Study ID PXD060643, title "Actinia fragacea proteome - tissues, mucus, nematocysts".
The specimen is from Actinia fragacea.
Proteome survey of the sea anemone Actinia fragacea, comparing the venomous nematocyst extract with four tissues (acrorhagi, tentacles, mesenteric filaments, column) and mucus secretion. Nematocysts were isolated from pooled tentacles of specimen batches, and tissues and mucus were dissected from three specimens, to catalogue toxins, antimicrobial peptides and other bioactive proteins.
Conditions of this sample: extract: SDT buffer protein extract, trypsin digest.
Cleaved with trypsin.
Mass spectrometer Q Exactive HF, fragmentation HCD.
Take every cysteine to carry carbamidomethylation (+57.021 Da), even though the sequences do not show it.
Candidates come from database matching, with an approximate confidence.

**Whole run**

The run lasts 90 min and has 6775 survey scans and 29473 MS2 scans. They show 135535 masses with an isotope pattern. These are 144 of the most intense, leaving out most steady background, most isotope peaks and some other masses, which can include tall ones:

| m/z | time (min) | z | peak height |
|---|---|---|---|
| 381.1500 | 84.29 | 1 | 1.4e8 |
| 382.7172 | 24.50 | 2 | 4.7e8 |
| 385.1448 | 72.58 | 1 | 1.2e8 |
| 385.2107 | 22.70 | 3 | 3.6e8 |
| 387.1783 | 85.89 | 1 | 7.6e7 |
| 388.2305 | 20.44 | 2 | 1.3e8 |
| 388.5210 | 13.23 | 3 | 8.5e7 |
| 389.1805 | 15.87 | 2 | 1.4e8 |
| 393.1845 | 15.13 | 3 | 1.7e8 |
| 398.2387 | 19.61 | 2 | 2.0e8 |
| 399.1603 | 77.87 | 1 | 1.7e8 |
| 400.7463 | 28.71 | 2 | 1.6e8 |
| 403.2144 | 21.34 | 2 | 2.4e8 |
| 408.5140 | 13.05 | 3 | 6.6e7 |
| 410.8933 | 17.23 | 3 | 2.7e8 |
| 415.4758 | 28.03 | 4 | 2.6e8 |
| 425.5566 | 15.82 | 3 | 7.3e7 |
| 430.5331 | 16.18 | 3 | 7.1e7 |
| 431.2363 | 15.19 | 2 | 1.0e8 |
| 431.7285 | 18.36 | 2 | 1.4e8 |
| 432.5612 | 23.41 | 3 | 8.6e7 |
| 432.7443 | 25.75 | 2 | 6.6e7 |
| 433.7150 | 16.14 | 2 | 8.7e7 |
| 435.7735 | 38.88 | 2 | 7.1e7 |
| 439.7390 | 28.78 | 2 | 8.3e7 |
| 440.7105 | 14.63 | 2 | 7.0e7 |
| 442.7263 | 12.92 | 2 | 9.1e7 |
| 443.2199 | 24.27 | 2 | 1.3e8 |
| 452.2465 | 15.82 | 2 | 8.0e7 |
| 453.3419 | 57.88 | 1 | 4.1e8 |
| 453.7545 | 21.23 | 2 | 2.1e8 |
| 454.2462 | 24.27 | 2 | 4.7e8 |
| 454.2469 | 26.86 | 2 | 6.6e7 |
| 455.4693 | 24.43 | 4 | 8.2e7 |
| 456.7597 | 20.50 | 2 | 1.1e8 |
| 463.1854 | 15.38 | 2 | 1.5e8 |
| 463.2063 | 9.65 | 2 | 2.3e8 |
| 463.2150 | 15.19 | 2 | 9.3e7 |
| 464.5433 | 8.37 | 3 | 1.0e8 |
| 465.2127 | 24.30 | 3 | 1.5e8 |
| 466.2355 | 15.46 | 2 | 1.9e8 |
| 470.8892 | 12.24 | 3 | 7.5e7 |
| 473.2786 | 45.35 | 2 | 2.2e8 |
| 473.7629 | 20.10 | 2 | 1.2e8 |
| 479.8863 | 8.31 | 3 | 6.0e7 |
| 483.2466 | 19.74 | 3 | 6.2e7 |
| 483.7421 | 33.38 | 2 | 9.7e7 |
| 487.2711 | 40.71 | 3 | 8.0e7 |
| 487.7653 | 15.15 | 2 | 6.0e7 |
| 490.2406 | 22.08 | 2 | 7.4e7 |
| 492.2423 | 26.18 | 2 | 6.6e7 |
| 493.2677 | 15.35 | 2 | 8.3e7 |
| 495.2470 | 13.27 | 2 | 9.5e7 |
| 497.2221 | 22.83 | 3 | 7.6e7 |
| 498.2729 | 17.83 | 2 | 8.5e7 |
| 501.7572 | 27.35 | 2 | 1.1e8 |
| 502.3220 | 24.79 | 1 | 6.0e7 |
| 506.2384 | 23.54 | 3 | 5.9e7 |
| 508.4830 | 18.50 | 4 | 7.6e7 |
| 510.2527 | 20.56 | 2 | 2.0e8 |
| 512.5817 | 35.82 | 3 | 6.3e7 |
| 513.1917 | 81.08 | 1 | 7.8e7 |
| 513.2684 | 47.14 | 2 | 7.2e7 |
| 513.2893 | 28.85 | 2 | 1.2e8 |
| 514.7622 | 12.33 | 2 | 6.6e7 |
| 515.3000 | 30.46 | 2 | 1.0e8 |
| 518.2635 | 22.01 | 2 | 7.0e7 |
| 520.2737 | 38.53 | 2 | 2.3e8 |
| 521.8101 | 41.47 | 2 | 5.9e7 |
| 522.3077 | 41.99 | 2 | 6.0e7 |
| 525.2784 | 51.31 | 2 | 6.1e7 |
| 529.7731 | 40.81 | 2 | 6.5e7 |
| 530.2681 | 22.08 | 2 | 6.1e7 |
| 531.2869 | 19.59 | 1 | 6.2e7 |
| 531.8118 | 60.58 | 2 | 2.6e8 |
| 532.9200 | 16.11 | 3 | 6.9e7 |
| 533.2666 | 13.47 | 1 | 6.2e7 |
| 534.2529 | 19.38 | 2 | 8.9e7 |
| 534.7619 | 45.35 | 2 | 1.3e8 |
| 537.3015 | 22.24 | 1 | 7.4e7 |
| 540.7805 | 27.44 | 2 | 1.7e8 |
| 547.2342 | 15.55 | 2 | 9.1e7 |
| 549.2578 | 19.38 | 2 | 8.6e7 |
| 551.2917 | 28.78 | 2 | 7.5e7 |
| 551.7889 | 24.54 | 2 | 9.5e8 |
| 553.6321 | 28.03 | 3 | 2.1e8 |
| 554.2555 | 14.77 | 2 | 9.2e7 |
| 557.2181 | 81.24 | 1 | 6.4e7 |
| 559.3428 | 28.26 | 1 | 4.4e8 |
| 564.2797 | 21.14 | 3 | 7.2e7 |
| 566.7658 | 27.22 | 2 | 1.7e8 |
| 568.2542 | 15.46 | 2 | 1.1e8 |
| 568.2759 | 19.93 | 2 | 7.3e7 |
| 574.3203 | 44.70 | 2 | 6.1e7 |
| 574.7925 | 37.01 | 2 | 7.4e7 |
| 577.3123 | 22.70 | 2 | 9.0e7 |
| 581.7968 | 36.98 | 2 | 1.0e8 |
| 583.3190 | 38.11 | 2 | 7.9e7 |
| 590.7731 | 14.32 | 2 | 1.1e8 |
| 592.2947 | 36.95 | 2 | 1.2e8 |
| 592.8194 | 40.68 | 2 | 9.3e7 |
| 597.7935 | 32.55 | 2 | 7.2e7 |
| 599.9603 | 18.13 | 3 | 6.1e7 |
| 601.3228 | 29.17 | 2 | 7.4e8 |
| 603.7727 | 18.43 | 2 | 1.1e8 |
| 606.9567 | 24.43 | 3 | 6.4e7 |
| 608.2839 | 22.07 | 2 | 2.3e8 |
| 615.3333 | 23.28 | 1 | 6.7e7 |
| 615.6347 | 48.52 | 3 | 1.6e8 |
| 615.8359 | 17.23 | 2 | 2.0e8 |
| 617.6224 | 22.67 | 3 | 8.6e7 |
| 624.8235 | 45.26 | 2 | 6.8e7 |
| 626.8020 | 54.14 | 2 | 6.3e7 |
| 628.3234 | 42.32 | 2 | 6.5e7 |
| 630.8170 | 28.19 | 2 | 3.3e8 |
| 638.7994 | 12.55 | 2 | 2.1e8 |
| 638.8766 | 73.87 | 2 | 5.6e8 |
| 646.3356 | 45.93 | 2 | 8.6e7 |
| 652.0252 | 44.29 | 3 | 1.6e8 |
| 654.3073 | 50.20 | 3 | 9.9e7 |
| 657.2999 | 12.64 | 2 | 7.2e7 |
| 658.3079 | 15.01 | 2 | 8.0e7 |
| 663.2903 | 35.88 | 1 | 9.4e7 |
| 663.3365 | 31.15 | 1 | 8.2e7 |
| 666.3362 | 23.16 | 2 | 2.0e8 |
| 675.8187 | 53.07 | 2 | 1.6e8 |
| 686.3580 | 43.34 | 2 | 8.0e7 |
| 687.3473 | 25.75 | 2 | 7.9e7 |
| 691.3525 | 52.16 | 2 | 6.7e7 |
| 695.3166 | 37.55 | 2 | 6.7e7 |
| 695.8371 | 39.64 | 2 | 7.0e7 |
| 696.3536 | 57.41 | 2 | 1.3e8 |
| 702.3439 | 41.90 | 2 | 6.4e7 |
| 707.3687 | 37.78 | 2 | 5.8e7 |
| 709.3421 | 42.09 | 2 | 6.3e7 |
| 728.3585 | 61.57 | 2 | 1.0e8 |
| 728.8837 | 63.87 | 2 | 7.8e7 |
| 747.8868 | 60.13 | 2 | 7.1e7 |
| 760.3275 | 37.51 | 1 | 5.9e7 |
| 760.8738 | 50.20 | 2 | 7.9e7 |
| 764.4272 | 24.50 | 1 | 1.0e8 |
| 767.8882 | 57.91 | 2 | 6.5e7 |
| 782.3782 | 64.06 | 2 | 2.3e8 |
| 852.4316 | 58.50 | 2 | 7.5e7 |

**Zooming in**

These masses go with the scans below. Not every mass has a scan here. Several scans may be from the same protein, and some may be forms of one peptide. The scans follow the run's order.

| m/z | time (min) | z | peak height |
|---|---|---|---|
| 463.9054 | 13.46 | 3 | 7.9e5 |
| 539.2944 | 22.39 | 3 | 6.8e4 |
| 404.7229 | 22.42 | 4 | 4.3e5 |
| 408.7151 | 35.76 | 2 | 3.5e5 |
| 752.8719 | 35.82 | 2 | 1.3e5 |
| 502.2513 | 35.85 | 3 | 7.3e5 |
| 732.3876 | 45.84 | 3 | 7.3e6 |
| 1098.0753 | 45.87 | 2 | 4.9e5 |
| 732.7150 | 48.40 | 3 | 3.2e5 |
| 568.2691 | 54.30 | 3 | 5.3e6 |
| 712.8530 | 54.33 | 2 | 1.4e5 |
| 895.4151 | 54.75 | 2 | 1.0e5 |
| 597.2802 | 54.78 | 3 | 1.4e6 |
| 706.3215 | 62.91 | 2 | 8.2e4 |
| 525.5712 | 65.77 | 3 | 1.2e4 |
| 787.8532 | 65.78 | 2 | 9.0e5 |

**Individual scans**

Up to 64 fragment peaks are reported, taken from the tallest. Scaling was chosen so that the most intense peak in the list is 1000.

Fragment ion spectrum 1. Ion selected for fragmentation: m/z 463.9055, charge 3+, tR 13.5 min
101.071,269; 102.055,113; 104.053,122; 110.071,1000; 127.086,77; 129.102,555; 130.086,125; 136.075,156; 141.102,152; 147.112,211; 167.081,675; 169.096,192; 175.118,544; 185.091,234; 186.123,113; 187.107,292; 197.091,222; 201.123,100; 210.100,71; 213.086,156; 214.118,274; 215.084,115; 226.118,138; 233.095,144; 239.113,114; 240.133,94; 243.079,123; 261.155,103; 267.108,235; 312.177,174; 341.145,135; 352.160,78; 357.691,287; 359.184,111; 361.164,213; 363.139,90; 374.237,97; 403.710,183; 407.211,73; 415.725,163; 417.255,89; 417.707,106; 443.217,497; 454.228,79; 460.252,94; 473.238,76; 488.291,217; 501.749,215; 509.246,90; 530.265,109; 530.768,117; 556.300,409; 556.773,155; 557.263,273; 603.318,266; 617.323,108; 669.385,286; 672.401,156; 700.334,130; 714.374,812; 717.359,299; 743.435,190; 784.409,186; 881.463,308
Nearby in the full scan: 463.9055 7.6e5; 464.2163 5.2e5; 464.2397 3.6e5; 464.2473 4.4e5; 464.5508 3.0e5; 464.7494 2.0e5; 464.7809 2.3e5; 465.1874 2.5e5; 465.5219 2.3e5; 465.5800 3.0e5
Interpretation: HENKPDLLMHR, probability 99%
Source protein: Cytosolic non-specific dipeptidase-like isoform X1 (LOC116307316, A0A6P8J1E9, Actinia tenebrosa)
Identified fragments:
* 175.118 = y1
* 312.177 = y2
* 443.217 = y3
* 556.300 = y4
* 669.385 = y5
* 784.409 = y6
* 881.463 = y7
* 267.108 = b2
* 509.246 = b4
* 361.164 = b6^2+
* 417.707 = b7^2+
* 363.139 = b3-H2O
* 352.160 = b6-H2O^2+
* 530.768 = b9-H2O^2+
* 239.113 = a2
* 473.238 = int(DLLM)
* 102.055 = imm(E)
* 104.053 = imm(M)
* 110.071 = imm(H)

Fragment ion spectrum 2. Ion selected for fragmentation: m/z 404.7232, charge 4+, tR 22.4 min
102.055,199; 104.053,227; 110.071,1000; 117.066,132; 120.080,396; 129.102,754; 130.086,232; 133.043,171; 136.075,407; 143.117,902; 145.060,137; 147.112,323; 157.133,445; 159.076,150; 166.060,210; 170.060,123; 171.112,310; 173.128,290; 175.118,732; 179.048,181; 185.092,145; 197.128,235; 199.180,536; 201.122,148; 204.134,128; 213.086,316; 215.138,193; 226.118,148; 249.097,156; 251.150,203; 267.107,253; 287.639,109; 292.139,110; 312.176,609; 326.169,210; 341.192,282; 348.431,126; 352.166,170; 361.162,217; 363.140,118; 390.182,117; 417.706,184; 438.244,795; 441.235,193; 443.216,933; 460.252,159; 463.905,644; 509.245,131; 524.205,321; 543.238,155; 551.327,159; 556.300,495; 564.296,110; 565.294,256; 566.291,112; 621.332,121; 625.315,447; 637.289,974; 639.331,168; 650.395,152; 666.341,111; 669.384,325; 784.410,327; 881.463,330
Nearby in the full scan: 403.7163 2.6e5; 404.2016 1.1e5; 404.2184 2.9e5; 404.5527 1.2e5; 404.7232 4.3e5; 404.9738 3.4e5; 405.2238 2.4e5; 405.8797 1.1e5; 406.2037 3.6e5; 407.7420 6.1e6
Against scan 1, this peptide measures about 226.17 Da heavier. Shared peaks include scan 1's y1, y2, y3, y4, y5, y6 and y7.
Interpretation: LLHENKPDLLMHR, probability 99%
Source protein: Cytosolic non-specific dipeptidase-like isoform X1 (LOC116307316, A0A6P8J1E9, Actinia tenebrosa)
Identified fragments:
* 175.118 = y1
* 312.176 = y2
* 443.216 = y3
* 556.300 = y4
* 669.384 = y5
* 784.410 = y6
* 881.463 = y7
* 441.235 = y7^2+
* 463.905 = y11^3+
* 199.180 = a2
* 326.169 = int(PDL)
* 509.245 = int(HENK)
* 102.055 = imm(E)
* 104.053 = imm(M)
* 110.071 = imm(H)

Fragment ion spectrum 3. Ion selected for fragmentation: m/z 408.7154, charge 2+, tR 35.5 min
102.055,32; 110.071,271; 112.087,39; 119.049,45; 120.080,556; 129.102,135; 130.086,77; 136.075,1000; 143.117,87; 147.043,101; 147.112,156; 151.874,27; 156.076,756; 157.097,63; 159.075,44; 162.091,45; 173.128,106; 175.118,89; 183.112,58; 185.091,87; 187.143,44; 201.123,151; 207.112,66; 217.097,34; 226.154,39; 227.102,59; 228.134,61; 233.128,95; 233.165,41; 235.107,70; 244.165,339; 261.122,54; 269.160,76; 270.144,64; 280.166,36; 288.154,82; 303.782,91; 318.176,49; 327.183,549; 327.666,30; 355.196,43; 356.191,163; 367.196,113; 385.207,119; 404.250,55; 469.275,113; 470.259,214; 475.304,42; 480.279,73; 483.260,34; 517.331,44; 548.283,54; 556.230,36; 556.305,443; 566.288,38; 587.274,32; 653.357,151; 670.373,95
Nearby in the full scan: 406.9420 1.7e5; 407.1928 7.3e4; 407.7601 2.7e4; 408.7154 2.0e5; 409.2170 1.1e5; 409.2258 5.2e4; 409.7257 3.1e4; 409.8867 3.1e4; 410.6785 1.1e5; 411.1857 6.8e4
Interpretation: YPSLSIH, probability 99%
Source protein: Cytosolic non-specific dipeptidase-like isoform X1 (LOC116307316, A0A6P8J1E9, Actinia tenebrosa)
Identified fragments:
* 156.076 = y1
* 269.160 = y2
* 356.191 = y3
* 469.275 = y4
* 556.305 = y5
* 653.357 = y6
* 327.183 = y6^2+
* 261.122 = b2
* 318.176 = y6-H2O^2+
* 233.128 = a2
* 157.097 = int(PS-CO)
* 173.128 = int(SL-CO)
* 183.112 = int(SL-H2O)
* 185.091 = int(PS)
* 201.123 = int(SL)
* 270.144 = int(SLS-H2O)
* 288.154 = int(SLS)
* 385.207 = int(PSLS)
* 110.071 = imm(H)
* 136.075 = imm(Y)

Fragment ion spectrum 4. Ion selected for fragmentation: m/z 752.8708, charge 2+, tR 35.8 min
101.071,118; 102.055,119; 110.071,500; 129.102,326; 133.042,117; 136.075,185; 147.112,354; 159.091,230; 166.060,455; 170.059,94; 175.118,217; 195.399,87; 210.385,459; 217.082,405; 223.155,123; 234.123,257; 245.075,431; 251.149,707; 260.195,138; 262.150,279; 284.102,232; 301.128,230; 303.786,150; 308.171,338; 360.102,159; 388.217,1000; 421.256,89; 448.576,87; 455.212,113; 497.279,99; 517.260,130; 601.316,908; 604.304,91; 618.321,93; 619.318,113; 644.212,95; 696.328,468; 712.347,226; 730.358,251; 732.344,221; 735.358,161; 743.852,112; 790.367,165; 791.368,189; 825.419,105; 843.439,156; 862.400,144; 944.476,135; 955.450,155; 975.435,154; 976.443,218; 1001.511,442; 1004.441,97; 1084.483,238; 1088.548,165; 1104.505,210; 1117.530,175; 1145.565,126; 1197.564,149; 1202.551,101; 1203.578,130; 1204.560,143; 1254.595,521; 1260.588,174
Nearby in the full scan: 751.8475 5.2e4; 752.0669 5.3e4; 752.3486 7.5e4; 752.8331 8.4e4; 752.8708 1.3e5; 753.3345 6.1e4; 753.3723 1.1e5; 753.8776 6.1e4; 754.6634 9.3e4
Interpretation: IHGIEGAFYEPGSK, probability 99%
Source protein: Cytosolic non-specific dipeptidase-like isoform X1 (LOC116307316, A0A6P8J1E9, Actinia tenebrosa)
Identified fragments:
* 147.112 = y1
* 388.217 = y4
* 517.260 = y5
* 955.450 = y9
* 1084.483 = y10
* 1197.564 = y11
* 1254.595 = y12
* 696.328 = y13^2+
* 251.149 = b2
* 308.171 = b3
* 421.256 = b4
* 825.419 = b8
* 1117.530 = b10
* 129.102 = y1-H2O
* 223.155 = a2
* 102.055 = imm(E)
* 110.071 = imm(H)
* 136.075 = imm(Y)

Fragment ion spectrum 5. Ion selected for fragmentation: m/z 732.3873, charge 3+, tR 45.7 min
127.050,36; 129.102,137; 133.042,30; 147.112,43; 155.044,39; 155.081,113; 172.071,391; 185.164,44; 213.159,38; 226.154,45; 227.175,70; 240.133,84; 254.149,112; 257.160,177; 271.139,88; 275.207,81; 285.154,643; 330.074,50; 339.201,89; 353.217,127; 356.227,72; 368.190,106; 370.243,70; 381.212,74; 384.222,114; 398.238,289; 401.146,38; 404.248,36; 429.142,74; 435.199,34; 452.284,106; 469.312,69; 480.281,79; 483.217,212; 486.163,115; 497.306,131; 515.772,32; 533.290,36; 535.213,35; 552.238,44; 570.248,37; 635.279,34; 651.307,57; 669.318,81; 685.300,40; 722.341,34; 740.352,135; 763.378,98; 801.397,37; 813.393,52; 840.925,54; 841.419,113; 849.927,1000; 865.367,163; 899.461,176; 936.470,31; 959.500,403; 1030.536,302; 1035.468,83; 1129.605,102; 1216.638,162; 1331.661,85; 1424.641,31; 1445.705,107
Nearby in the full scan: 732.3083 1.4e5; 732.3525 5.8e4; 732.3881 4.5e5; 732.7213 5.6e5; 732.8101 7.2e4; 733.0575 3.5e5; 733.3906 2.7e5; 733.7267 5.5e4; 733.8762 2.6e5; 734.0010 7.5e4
Interpretation: GNILVPGVNDSVAPVTEEEKK, probability 99%
Source protein: Cytosolic non-specific dipeptidase-like isoform X1 (LOC116307316, A0A6P8J1E9, Actinia tenebrosa)
Identified fragments:
* 147.112 = y1
* 275.207 = y2
* 404.248 = y3
* 533.290 = y4
* 763.378 = y6
* 959.500 = y8
* 1030.536 = y9
* 515.772 = y9^2+
* 1129.605 = y10
* 1216.638 = y11
* 1331.661 = y12
* 1445.705 = y13
* 801.397 = y15^2+
* 849.927 = y16^2+
* 899.461 = y17^2+
* 172.071 = b2
* 285.154 = b3
* 398.238 = b4
* 497.306 = b5
* 129.102 = y1-H2O
* 840.925 = y16-H2O^2+
* 841.419 = y16-NH3^2+
* 155.044 = b2-NH3
* 381.212 = b4-NH3
* 480.281 = b5-NH3
* 257.160 = a3
* 370.243 = a4
* 469.312 = a5
* 155.081 = int(PG)
* 185.164 = int(LV-CO)
* 213.159 = int(LV)
* 227.175 = int(IL)
* 254.149 = int(VPG)
* 271.139 = int(GVN)
* 353.217 = int(VPGV)
* 368.190 = int(PGVN)
* 483.217 = int(PGVND)
* 570.248 = int(PGVNDS)
* 685.300 = int(PVTEEE)

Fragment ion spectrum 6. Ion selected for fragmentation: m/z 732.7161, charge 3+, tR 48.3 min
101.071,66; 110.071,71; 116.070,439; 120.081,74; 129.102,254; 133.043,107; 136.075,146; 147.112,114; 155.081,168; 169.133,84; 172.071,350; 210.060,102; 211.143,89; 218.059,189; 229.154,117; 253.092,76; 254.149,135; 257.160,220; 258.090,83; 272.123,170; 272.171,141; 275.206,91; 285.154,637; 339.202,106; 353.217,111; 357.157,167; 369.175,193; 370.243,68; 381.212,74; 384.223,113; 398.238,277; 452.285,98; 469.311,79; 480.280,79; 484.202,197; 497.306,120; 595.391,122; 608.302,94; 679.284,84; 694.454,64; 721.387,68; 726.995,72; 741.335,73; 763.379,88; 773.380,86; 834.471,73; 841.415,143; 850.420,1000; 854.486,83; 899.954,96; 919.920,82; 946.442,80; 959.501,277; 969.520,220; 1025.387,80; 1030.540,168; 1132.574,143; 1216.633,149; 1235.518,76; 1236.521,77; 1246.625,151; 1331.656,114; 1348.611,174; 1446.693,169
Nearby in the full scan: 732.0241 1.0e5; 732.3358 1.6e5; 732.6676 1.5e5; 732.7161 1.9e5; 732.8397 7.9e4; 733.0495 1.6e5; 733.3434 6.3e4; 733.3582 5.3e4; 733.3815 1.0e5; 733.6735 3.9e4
Against scan 5, the neutral mass is about 0.99 Da heavier. Shared peaks include that scan's b5, y1, y2, y6, y8, y9, y11 and y12. Moved by the same mass, divided by the ion's charge: scan 5's y13 to 1446.693, y16^2+ to 850.420, y17^2+ to 899.954.
Interpretation: GNILVPGVN[Deamidated]DSVAPVTEEEKK, probability 98%
Source protein: Cytosolic non-specific dipeptidase-like isoform X1 (LOC116307316, A0A6P8J1E9, Actinia tenebrosa)
Identified fragments:
* 147.112 = y1
* 275.206 = y2
* 763.379 = y6
* 959.501 = y8
* 1030.540 = y9
* 1216.633 = y11
* 1331.656 = y12
* 1446.693 = y13
* 773.380 = y14^2+
* 850.420 = y16^2+
* 899.954 = y17^2+
* 172.071 = b2
* 285.154 = b3
* 398.238 = b4
* 497.306 = b5
* 129.102 = y1-H2O
* 841.415 = y16-H2O^2+
* 381.212 = b4-NH3
* 480.280 = b5-NH3
* 257.160 = a3
* 370.243 = a4
* 469.311 = a5
* 155.081 = int(PG)
* 254.149 = int(VPG)
* 272.123 = int(GVN[Deamidated])
* 353.217 = int(VPGV)
* 369.175 = int(PGVN[Deamidated])
* 484.202 = int(PGVN[Deamidated]D)

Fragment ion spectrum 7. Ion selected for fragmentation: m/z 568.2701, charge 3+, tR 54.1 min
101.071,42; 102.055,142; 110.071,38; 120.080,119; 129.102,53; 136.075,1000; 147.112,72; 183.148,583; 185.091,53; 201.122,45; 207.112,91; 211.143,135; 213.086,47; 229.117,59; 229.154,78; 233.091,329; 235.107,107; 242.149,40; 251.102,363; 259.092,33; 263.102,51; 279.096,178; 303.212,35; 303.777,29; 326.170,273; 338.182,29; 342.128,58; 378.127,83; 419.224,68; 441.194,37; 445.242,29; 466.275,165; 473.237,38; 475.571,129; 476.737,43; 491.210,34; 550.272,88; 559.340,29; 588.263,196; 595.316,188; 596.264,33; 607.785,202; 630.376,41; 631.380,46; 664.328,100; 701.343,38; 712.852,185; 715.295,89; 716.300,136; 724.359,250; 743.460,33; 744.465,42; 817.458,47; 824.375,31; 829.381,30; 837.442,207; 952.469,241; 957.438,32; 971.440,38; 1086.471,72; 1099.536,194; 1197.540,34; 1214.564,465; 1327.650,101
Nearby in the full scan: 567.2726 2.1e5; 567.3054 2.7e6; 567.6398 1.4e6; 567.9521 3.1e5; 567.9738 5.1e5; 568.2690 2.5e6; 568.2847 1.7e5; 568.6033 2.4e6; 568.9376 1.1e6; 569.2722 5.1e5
Interpretation: YDPIDFDLEEYRK, probability 99%
Source protein: Cytosolic non-specific dipeptidase-like isoform X1 (LOC116307316, A0A6P8J1E9, Actinia tenebrosa)
Identified fragments:
* 147.112 = y1
* 303.212 = y2
* 466.275 = y3
* 595.316 = y4
* 724.359 = y5
* 837.442 = y6
* 419.224 = y6^2+
* 952.469 = y7
* 476.737 = y7^2+
* 1099.536 = y8
* 550.272 = y8^2+
* 1214.564 = y9
* 607.785 = y9^2+
* 1327.650 = y10
* 664.328 = y10^2+
* 712.852 = y11^2+
* 475.571 = y11^3+
* 279.096 = b2
* 129.102 = y1-H2O
* 1197.540 = y9-NH3
* 251.102 = a2
* 183.148 = int(PI-CO)
* 185.091 = int(DP-CO)
* 201.122 = int(ID-CO)
* 211.143 = int(PI)
* 213.086 = int(DP)
* 229.117 = int(ID)
* 235.107 = int(DF-CO)
* 259.092 = int(EE)
* 263.102 = int(DF)
* 326.170 = int(DPI)
* 378.127 = int(DFD)
* 441.194 = int(DPID)
* 473.237 = int(PIDF)
* 491.210 = int(IDFD)
* 588.263 = int(PIDFD)
* 701.343 = int(PIDFDL)
* 102.055 = imm(E)
* 120.080 = imm(F)
* 136.075 = imm(Y)

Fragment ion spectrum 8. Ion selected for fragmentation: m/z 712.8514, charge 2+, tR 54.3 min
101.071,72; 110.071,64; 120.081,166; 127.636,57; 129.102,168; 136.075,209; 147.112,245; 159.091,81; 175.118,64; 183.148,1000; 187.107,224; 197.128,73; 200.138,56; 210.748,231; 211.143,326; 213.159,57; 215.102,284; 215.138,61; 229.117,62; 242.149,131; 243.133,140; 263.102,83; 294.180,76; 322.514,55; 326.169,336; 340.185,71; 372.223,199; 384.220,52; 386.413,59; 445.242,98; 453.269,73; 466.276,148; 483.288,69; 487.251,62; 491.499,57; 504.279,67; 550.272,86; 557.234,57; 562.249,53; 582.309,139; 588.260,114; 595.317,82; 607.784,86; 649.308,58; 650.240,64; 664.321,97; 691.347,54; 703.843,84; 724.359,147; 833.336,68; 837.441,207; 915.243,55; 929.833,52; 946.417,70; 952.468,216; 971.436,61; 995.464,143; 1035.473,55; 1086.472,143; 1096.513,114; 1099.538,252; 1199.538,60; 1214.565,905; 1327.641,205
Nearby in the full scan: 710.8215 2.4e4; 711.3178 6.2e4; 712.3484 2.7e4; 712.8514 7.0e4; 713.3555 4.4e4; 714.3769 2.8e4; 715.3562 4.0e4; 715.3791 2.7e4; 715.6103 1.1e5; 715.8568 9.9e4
Compared with scan 7, the neutral mass is about 278.10 Da lighter. Recurring here: that scan's y6, y7, y8, y8^2+, y9, y9^2+, y10 and y10^2+.
Interpretation: PIDFDLEEYRK, probability 99%
Source protein: Cytosolic non-specific dipeptidase-like isoform X1 (LOC116307316, A0A6P8J1E9, Actinia tenebrosa)
Identified fragments:
* 147.112 = y1
* 466.276 = y3
* 595.317 = y4
* 724.359 = y5
* 837.441 = y6
* 952.468 = y7
* 1099.538 = y8
* 550.272 = y8^2+
* 1214.565 = y9
* 607.784 = y9^2+
* 1327.641 = y10
* 664.321 = y10^2+
* 211.143 = b2
* 326.169 = b3
* 588.260 = b5
* 129.102 = y1-H2O
* 183.148 = a2
* 703.843 = precursor-H2O^2+
* 215.138 = int(LE-CO)
* 229.117 = int(ID)
* 243.133 = int(LE)
* 263.102 = int(DF)
* 120.081 = imm(F)
* 136.075 = imm(Y)

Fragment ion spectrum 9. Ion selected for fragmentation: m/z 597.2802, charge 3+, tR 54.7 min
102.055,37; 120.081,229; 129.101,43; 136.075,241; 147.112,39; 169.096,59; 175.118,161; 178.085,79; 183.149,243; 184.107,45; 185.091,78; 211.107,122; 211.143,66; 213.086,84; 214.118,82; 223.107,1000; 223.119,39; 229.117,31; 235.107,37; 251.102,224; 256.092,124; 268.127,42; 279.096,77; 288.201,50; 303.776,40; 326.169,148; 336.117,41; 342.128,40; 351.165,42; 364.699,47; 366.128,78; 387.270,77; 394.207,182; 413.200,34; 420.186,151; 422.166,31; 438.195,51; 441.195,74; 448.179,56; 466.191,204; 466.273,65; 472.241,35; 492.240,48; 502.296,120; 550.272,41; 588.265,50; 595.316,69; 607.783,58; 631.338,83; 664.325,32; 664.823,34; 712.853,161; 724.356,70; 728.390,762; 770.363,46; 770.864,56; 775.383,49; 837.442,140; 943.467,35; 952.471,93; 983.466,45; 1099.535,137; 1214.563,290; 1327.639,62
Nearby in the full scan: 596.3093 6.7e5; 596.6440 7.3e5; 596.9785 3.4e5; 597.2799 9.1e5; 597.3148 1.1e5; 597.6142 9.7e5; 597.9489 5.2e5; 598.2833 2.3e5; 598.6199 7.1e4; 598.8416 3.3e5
Against scan 7, the neutral mass is about 87.03 Da heavier. The peaks in common include that scan's y7, y8, y8^2+, y9, y9^2+, y10, y10^2+ and y11^2+. Shifted by that mass: that scan's b2 to 366.128 (b3 here).
Interpretation: SYDPIDFDLEEYRK, probability 99%
Source protein: Cytosolic non-specific dipeptidase-like isoform X1 (LOC116307316, A0A6P8J1E9, Actinia tenebrosa)
Identified fragments:
* 147.112 = y1
* 466.273 = y3
* 595.316 = y4
* 724.356 = y5
* 837.442 = y6
* 952.471 = y7
* 1099.535 = y8
* 550.272 = y8^2+
* 1214.563 = y9
* 607.783 = y9^2+
* 1327.639 = y10
* 664.325 = y10^2+
* 712.853 = y11^2+
* 770.363 = y12^2+
* 251.102 = b2
* 366.128 = b3
* 129.101 = y1-H2O
* 223.107 = a2
* 183.149 = int(PI-CO)
* 185.091 = int(DP-CO)
* 211.143 = int(PI)
* 213.086 = int(DP)
* 229.117 = int(ID)
* 279.096 = int(YD)
* 326.169 = int(DPI)
* 441.195 = int(DPID)
* 588.265 = int(PIDFD)
* 102.055 = imm(E)
* 120.081 = imm(F)
* 136.075 = imm(Y)
* 664.823 = y10^2+ iso1
* 770.864 = y12^2+ iso1

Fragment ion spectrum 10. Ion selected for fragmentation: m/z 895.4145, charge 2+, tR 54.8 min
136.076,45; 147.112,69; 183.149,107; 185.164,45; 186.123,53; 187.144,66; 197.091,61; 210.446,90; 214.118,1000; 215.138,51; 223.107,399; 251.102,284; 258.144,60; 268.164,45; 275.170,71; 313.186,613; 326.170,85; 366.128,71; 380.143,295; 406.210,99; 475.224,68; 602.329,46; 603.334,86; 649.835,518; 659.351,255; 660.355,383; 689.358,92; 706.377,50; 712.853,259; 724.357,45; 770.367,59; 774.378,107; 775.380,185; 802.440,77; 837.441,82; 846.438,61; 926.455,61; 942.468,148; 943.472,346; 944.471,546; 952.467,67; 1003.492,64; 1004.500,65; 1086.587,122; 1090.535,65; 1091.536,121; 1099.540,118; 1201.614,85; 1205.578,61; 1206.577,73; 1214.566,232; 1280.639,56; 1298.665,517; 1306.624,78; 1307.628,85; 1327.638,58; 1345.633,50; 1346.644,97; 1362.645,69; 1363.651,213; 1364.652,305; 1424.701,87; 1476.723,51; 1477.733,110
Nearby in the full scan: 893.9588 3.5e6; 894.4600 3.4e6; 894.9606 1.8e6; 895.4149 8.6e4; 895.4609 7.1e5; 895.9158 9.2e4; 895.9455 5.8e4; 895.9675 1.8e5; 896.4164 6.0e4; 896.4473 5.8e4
The same neutral mass as scan 9, at another charge and at about the same time. Recurring here: that scan's y5, y6, y7, y8, y9, y10, y11^2+ and y12^2+.
Interpretation: SYDPIDFDLEEYRK, probability 99%
Source protein: Cytosolic non-specific dipeptidase-like isoform X1 (LOC116307316, A0A6P8J1E9, Actinia tenebrosa)
Identified fragments:
* 147.112 = y1
* 724.357 = y5
* 837.441 = y6
* 952.467 = y7
* 1099.540 = y8
* 1214.566 = y9
* 1327.638 = y10
* 1424.701 = y11
* 712.853 = y11^2+
* 770.367 = y12^2+
* 251.102 = b2
* 366.128 = b3
* 223.107 = a2
* 136.076 = imm(Y)

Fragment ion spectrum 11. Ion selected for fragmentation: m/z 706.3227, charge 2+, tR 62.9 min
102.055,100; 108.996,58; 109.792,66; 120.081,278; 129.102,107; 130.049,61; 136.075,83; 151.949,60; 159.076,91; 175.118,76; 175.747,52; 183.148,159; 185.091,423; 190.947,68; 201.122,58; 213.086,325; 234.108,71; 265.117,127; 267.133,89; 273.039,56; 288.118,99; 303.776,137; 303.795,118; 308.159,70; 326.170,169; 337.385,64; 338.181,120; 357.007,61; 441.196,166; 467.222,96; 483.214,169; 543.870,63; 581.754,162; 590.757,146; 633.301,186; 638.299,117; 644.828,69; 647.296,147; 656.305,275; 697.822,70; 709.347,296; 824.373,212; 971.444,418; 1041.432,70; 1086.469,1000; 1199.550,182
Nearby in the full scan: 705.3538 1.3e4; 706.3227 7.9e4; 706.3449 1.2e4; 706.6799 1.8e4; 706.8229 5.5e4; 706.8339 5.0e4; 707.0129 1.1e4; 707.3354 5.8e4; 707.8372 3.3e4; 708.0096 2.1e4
Interpretation: DPIDFDLEEYR, probability 99%
Source protein: Cytosolic non-specific dipeptidase-like isoform X1 (LOC116307316, A0A6P8J1E9, Actinia tenebrosa)
Identified fragments:
* 175.118 = y1
* 338.181 = y2
* 467.222 = y3
* 709.347 = y5
* 824.373 = y6
* 971.444 = y7
* 1086.469 = y8
* 1199.550 = y9
* 213.086 = b2
* 326.170 = b3
* 441.196 = b4
* 308.159 = b3-H2O
* 185.091 = a2
* 102.055 = imm(E)
* 120.081 = imm(F)
* 136.075 = imm(Y)

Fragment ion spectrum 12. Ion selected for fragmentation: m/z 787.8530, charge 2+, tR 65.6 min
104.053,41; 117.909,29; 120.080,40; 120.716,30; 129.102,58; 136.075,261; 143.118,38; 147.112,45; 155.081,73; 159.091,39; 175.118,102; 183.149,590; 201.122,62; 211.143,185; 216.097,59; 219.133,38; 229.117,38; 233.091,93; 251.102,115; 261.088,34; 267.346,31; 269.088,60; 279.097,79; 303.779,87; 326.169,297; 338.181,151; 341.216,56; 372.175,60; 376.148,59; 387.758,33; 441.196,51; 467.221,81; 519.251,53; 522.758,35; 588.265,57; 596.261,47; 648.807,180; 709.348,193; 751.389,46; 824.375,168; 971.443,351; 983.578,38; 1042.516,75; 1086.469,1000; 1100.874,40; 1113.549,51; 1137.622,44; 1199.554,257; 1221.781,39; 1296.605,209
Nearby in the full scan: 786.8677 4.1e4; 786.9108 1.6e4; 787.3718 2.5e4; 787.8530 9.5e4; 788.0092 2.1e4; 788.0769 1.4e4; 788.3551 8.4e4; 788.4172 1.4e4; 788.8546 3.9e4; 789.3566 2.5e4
Compared with scan 7, this peptide measures about 128.10 Da lighter. The peaks in common include scan 7's b2. Moved by the same mass: that scan's y2 to 175.118 (y1 here), y3 to 338.181 (y2 here), y4 to 467.221 (y3 here), y5 to 596.261 (y4 here), y6 to 709.348 (y5 here).
Interpretation: YDPIDFDLEEYR, probability 99%
Source protein: Cytosolic non-specific dipeptidase-like isoform X1 (LOC116307316, A0A6P8J1E9, Actinia tenebrosa)
Identified fragments:
* 175.118 = y1
* 338.181 = y2
* 467.221 = y3
* 596.261 = y4
* 709.348 = y5
* 824.375 = y6
* 971.443 = y7
* 1086.469 = y8
* 1199.554 = y9
* 1296.605 = y10
* 648.807 = y10^2+
* 279.097 = b2
* 376.148 = b3
* 261.088 = b2-H2O
* 251.102 = a2
* 183.149 = int(PI-CO)
* 201.122 = int(ID-CO)
* 211.143 = int(PI)
* 229.117 = int(ID)
* 326.169 = int(DPI)
* 372.175 = int(LEE)
* 441.196 = int(DPID)
* 588.265 = int(PIDFD)
* 120.080 = imm(F)
* 136.075 = imm(Y)

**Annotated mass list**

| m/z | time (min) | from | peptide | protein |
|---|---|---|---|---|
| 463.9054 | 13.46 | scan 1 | HENKPDLLMHR | Cytosolic non-specific dipeptidase-like isoform X1 (A0A6P8J1E9) |
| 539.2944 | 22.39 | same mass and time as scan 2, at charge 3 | LLHENKPDLLMHR | Cytosolic non-specific dipeptidase-like isoform X1 (A0A6P8J1E9) |
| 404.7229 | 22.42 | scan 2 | LLHENKPDLLMHR | Cytosolic non-specific dipeptidase-like isoform X1 (A0A6P8J1E9) |
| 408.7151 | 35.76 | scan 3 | YPSLSIH | Cytosolic non-specific dipeptidase-like isoform X1 (A0A6P8J1E9) |
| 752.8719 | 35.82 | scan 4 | IHGIEGAFYEPGSK | Cytosolic non-specific dipeptidase-like isoform X1 (A0A6P8J1E9) |
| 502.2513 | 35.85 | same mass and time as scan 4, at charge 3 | IHGIEGAFYEPGSK | Cytosolic non-specific dipeptidase-like isoform X1 (A0A6P8J1E9) |
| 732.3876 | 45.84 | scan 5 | GNILVPGVNDSVAPVTEEEKK | Cytosolic non-specific dipeptidase-like isoform X1 (A0A6P8J1E9) |
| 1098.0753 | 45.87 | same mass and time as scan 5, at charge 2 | GNILVPGVNDSVAPVTEEEKK | Cytosolic non-specific dipeptidase-like isoform X1 (A0A6P8J1E9) |
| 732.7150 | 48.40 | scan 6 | GNILVPGVN[Deamidated]DSVAPVTEEEKK | Cytosolic non-specific dipeptidase-like isoform X1 (A0A6P8J1E9) |
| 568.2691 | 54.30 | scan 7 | YDPIDFDLEEYRK | Cytosolic non-specific dipeptidase-like isoform X1 (A0A6P8J1E9) |
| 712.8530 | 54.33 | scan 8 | PIDFDLEEYRK | Cytosolic non-specific dipeptidase-like isoform X1 (A0A6P8J1E9) |
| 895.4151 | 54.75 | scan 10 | SYDPIDFDLEEYRK | Cytosolic non-specific dipeptidase-like isoform X1 (A0A6P8J1E9) |
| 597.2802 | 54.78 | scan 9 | SYDPIDFDLEEYRK | Cytosolic non-specific dipeptidase-like isoform X1 (A0A6P8J1E9) |
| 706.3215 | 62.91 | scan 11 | DPIDFDLEEYR | Cytosolic non-specific dipeptidase-like isoform X1 (A0A6P8J1E9) |
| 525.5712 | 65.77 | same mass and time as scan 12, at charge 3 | YDPIDFDLEEYR | Cytosolic non-specific dipeptidase-like isoform X1 (A0A6P8J1E9) |
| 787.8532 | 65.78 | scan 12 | YDPIDFDLEEYR | Cytosolic non-specific dipeptidase-like isoform X1 (A0A6P8J1E9) |

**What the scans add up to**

- Scans 1, 2, 3, 4, 5, 6, 7, 8, 9, 10, 11 and 12: 10 peptides of Cytosolic non-specific dipeptidase-like isoform X1 (LOC116307316, A0A6P8J1E9, Actinia tenebrosa). These scans cover residues 257-291, 298-310 and 313-331 of its 475 residues.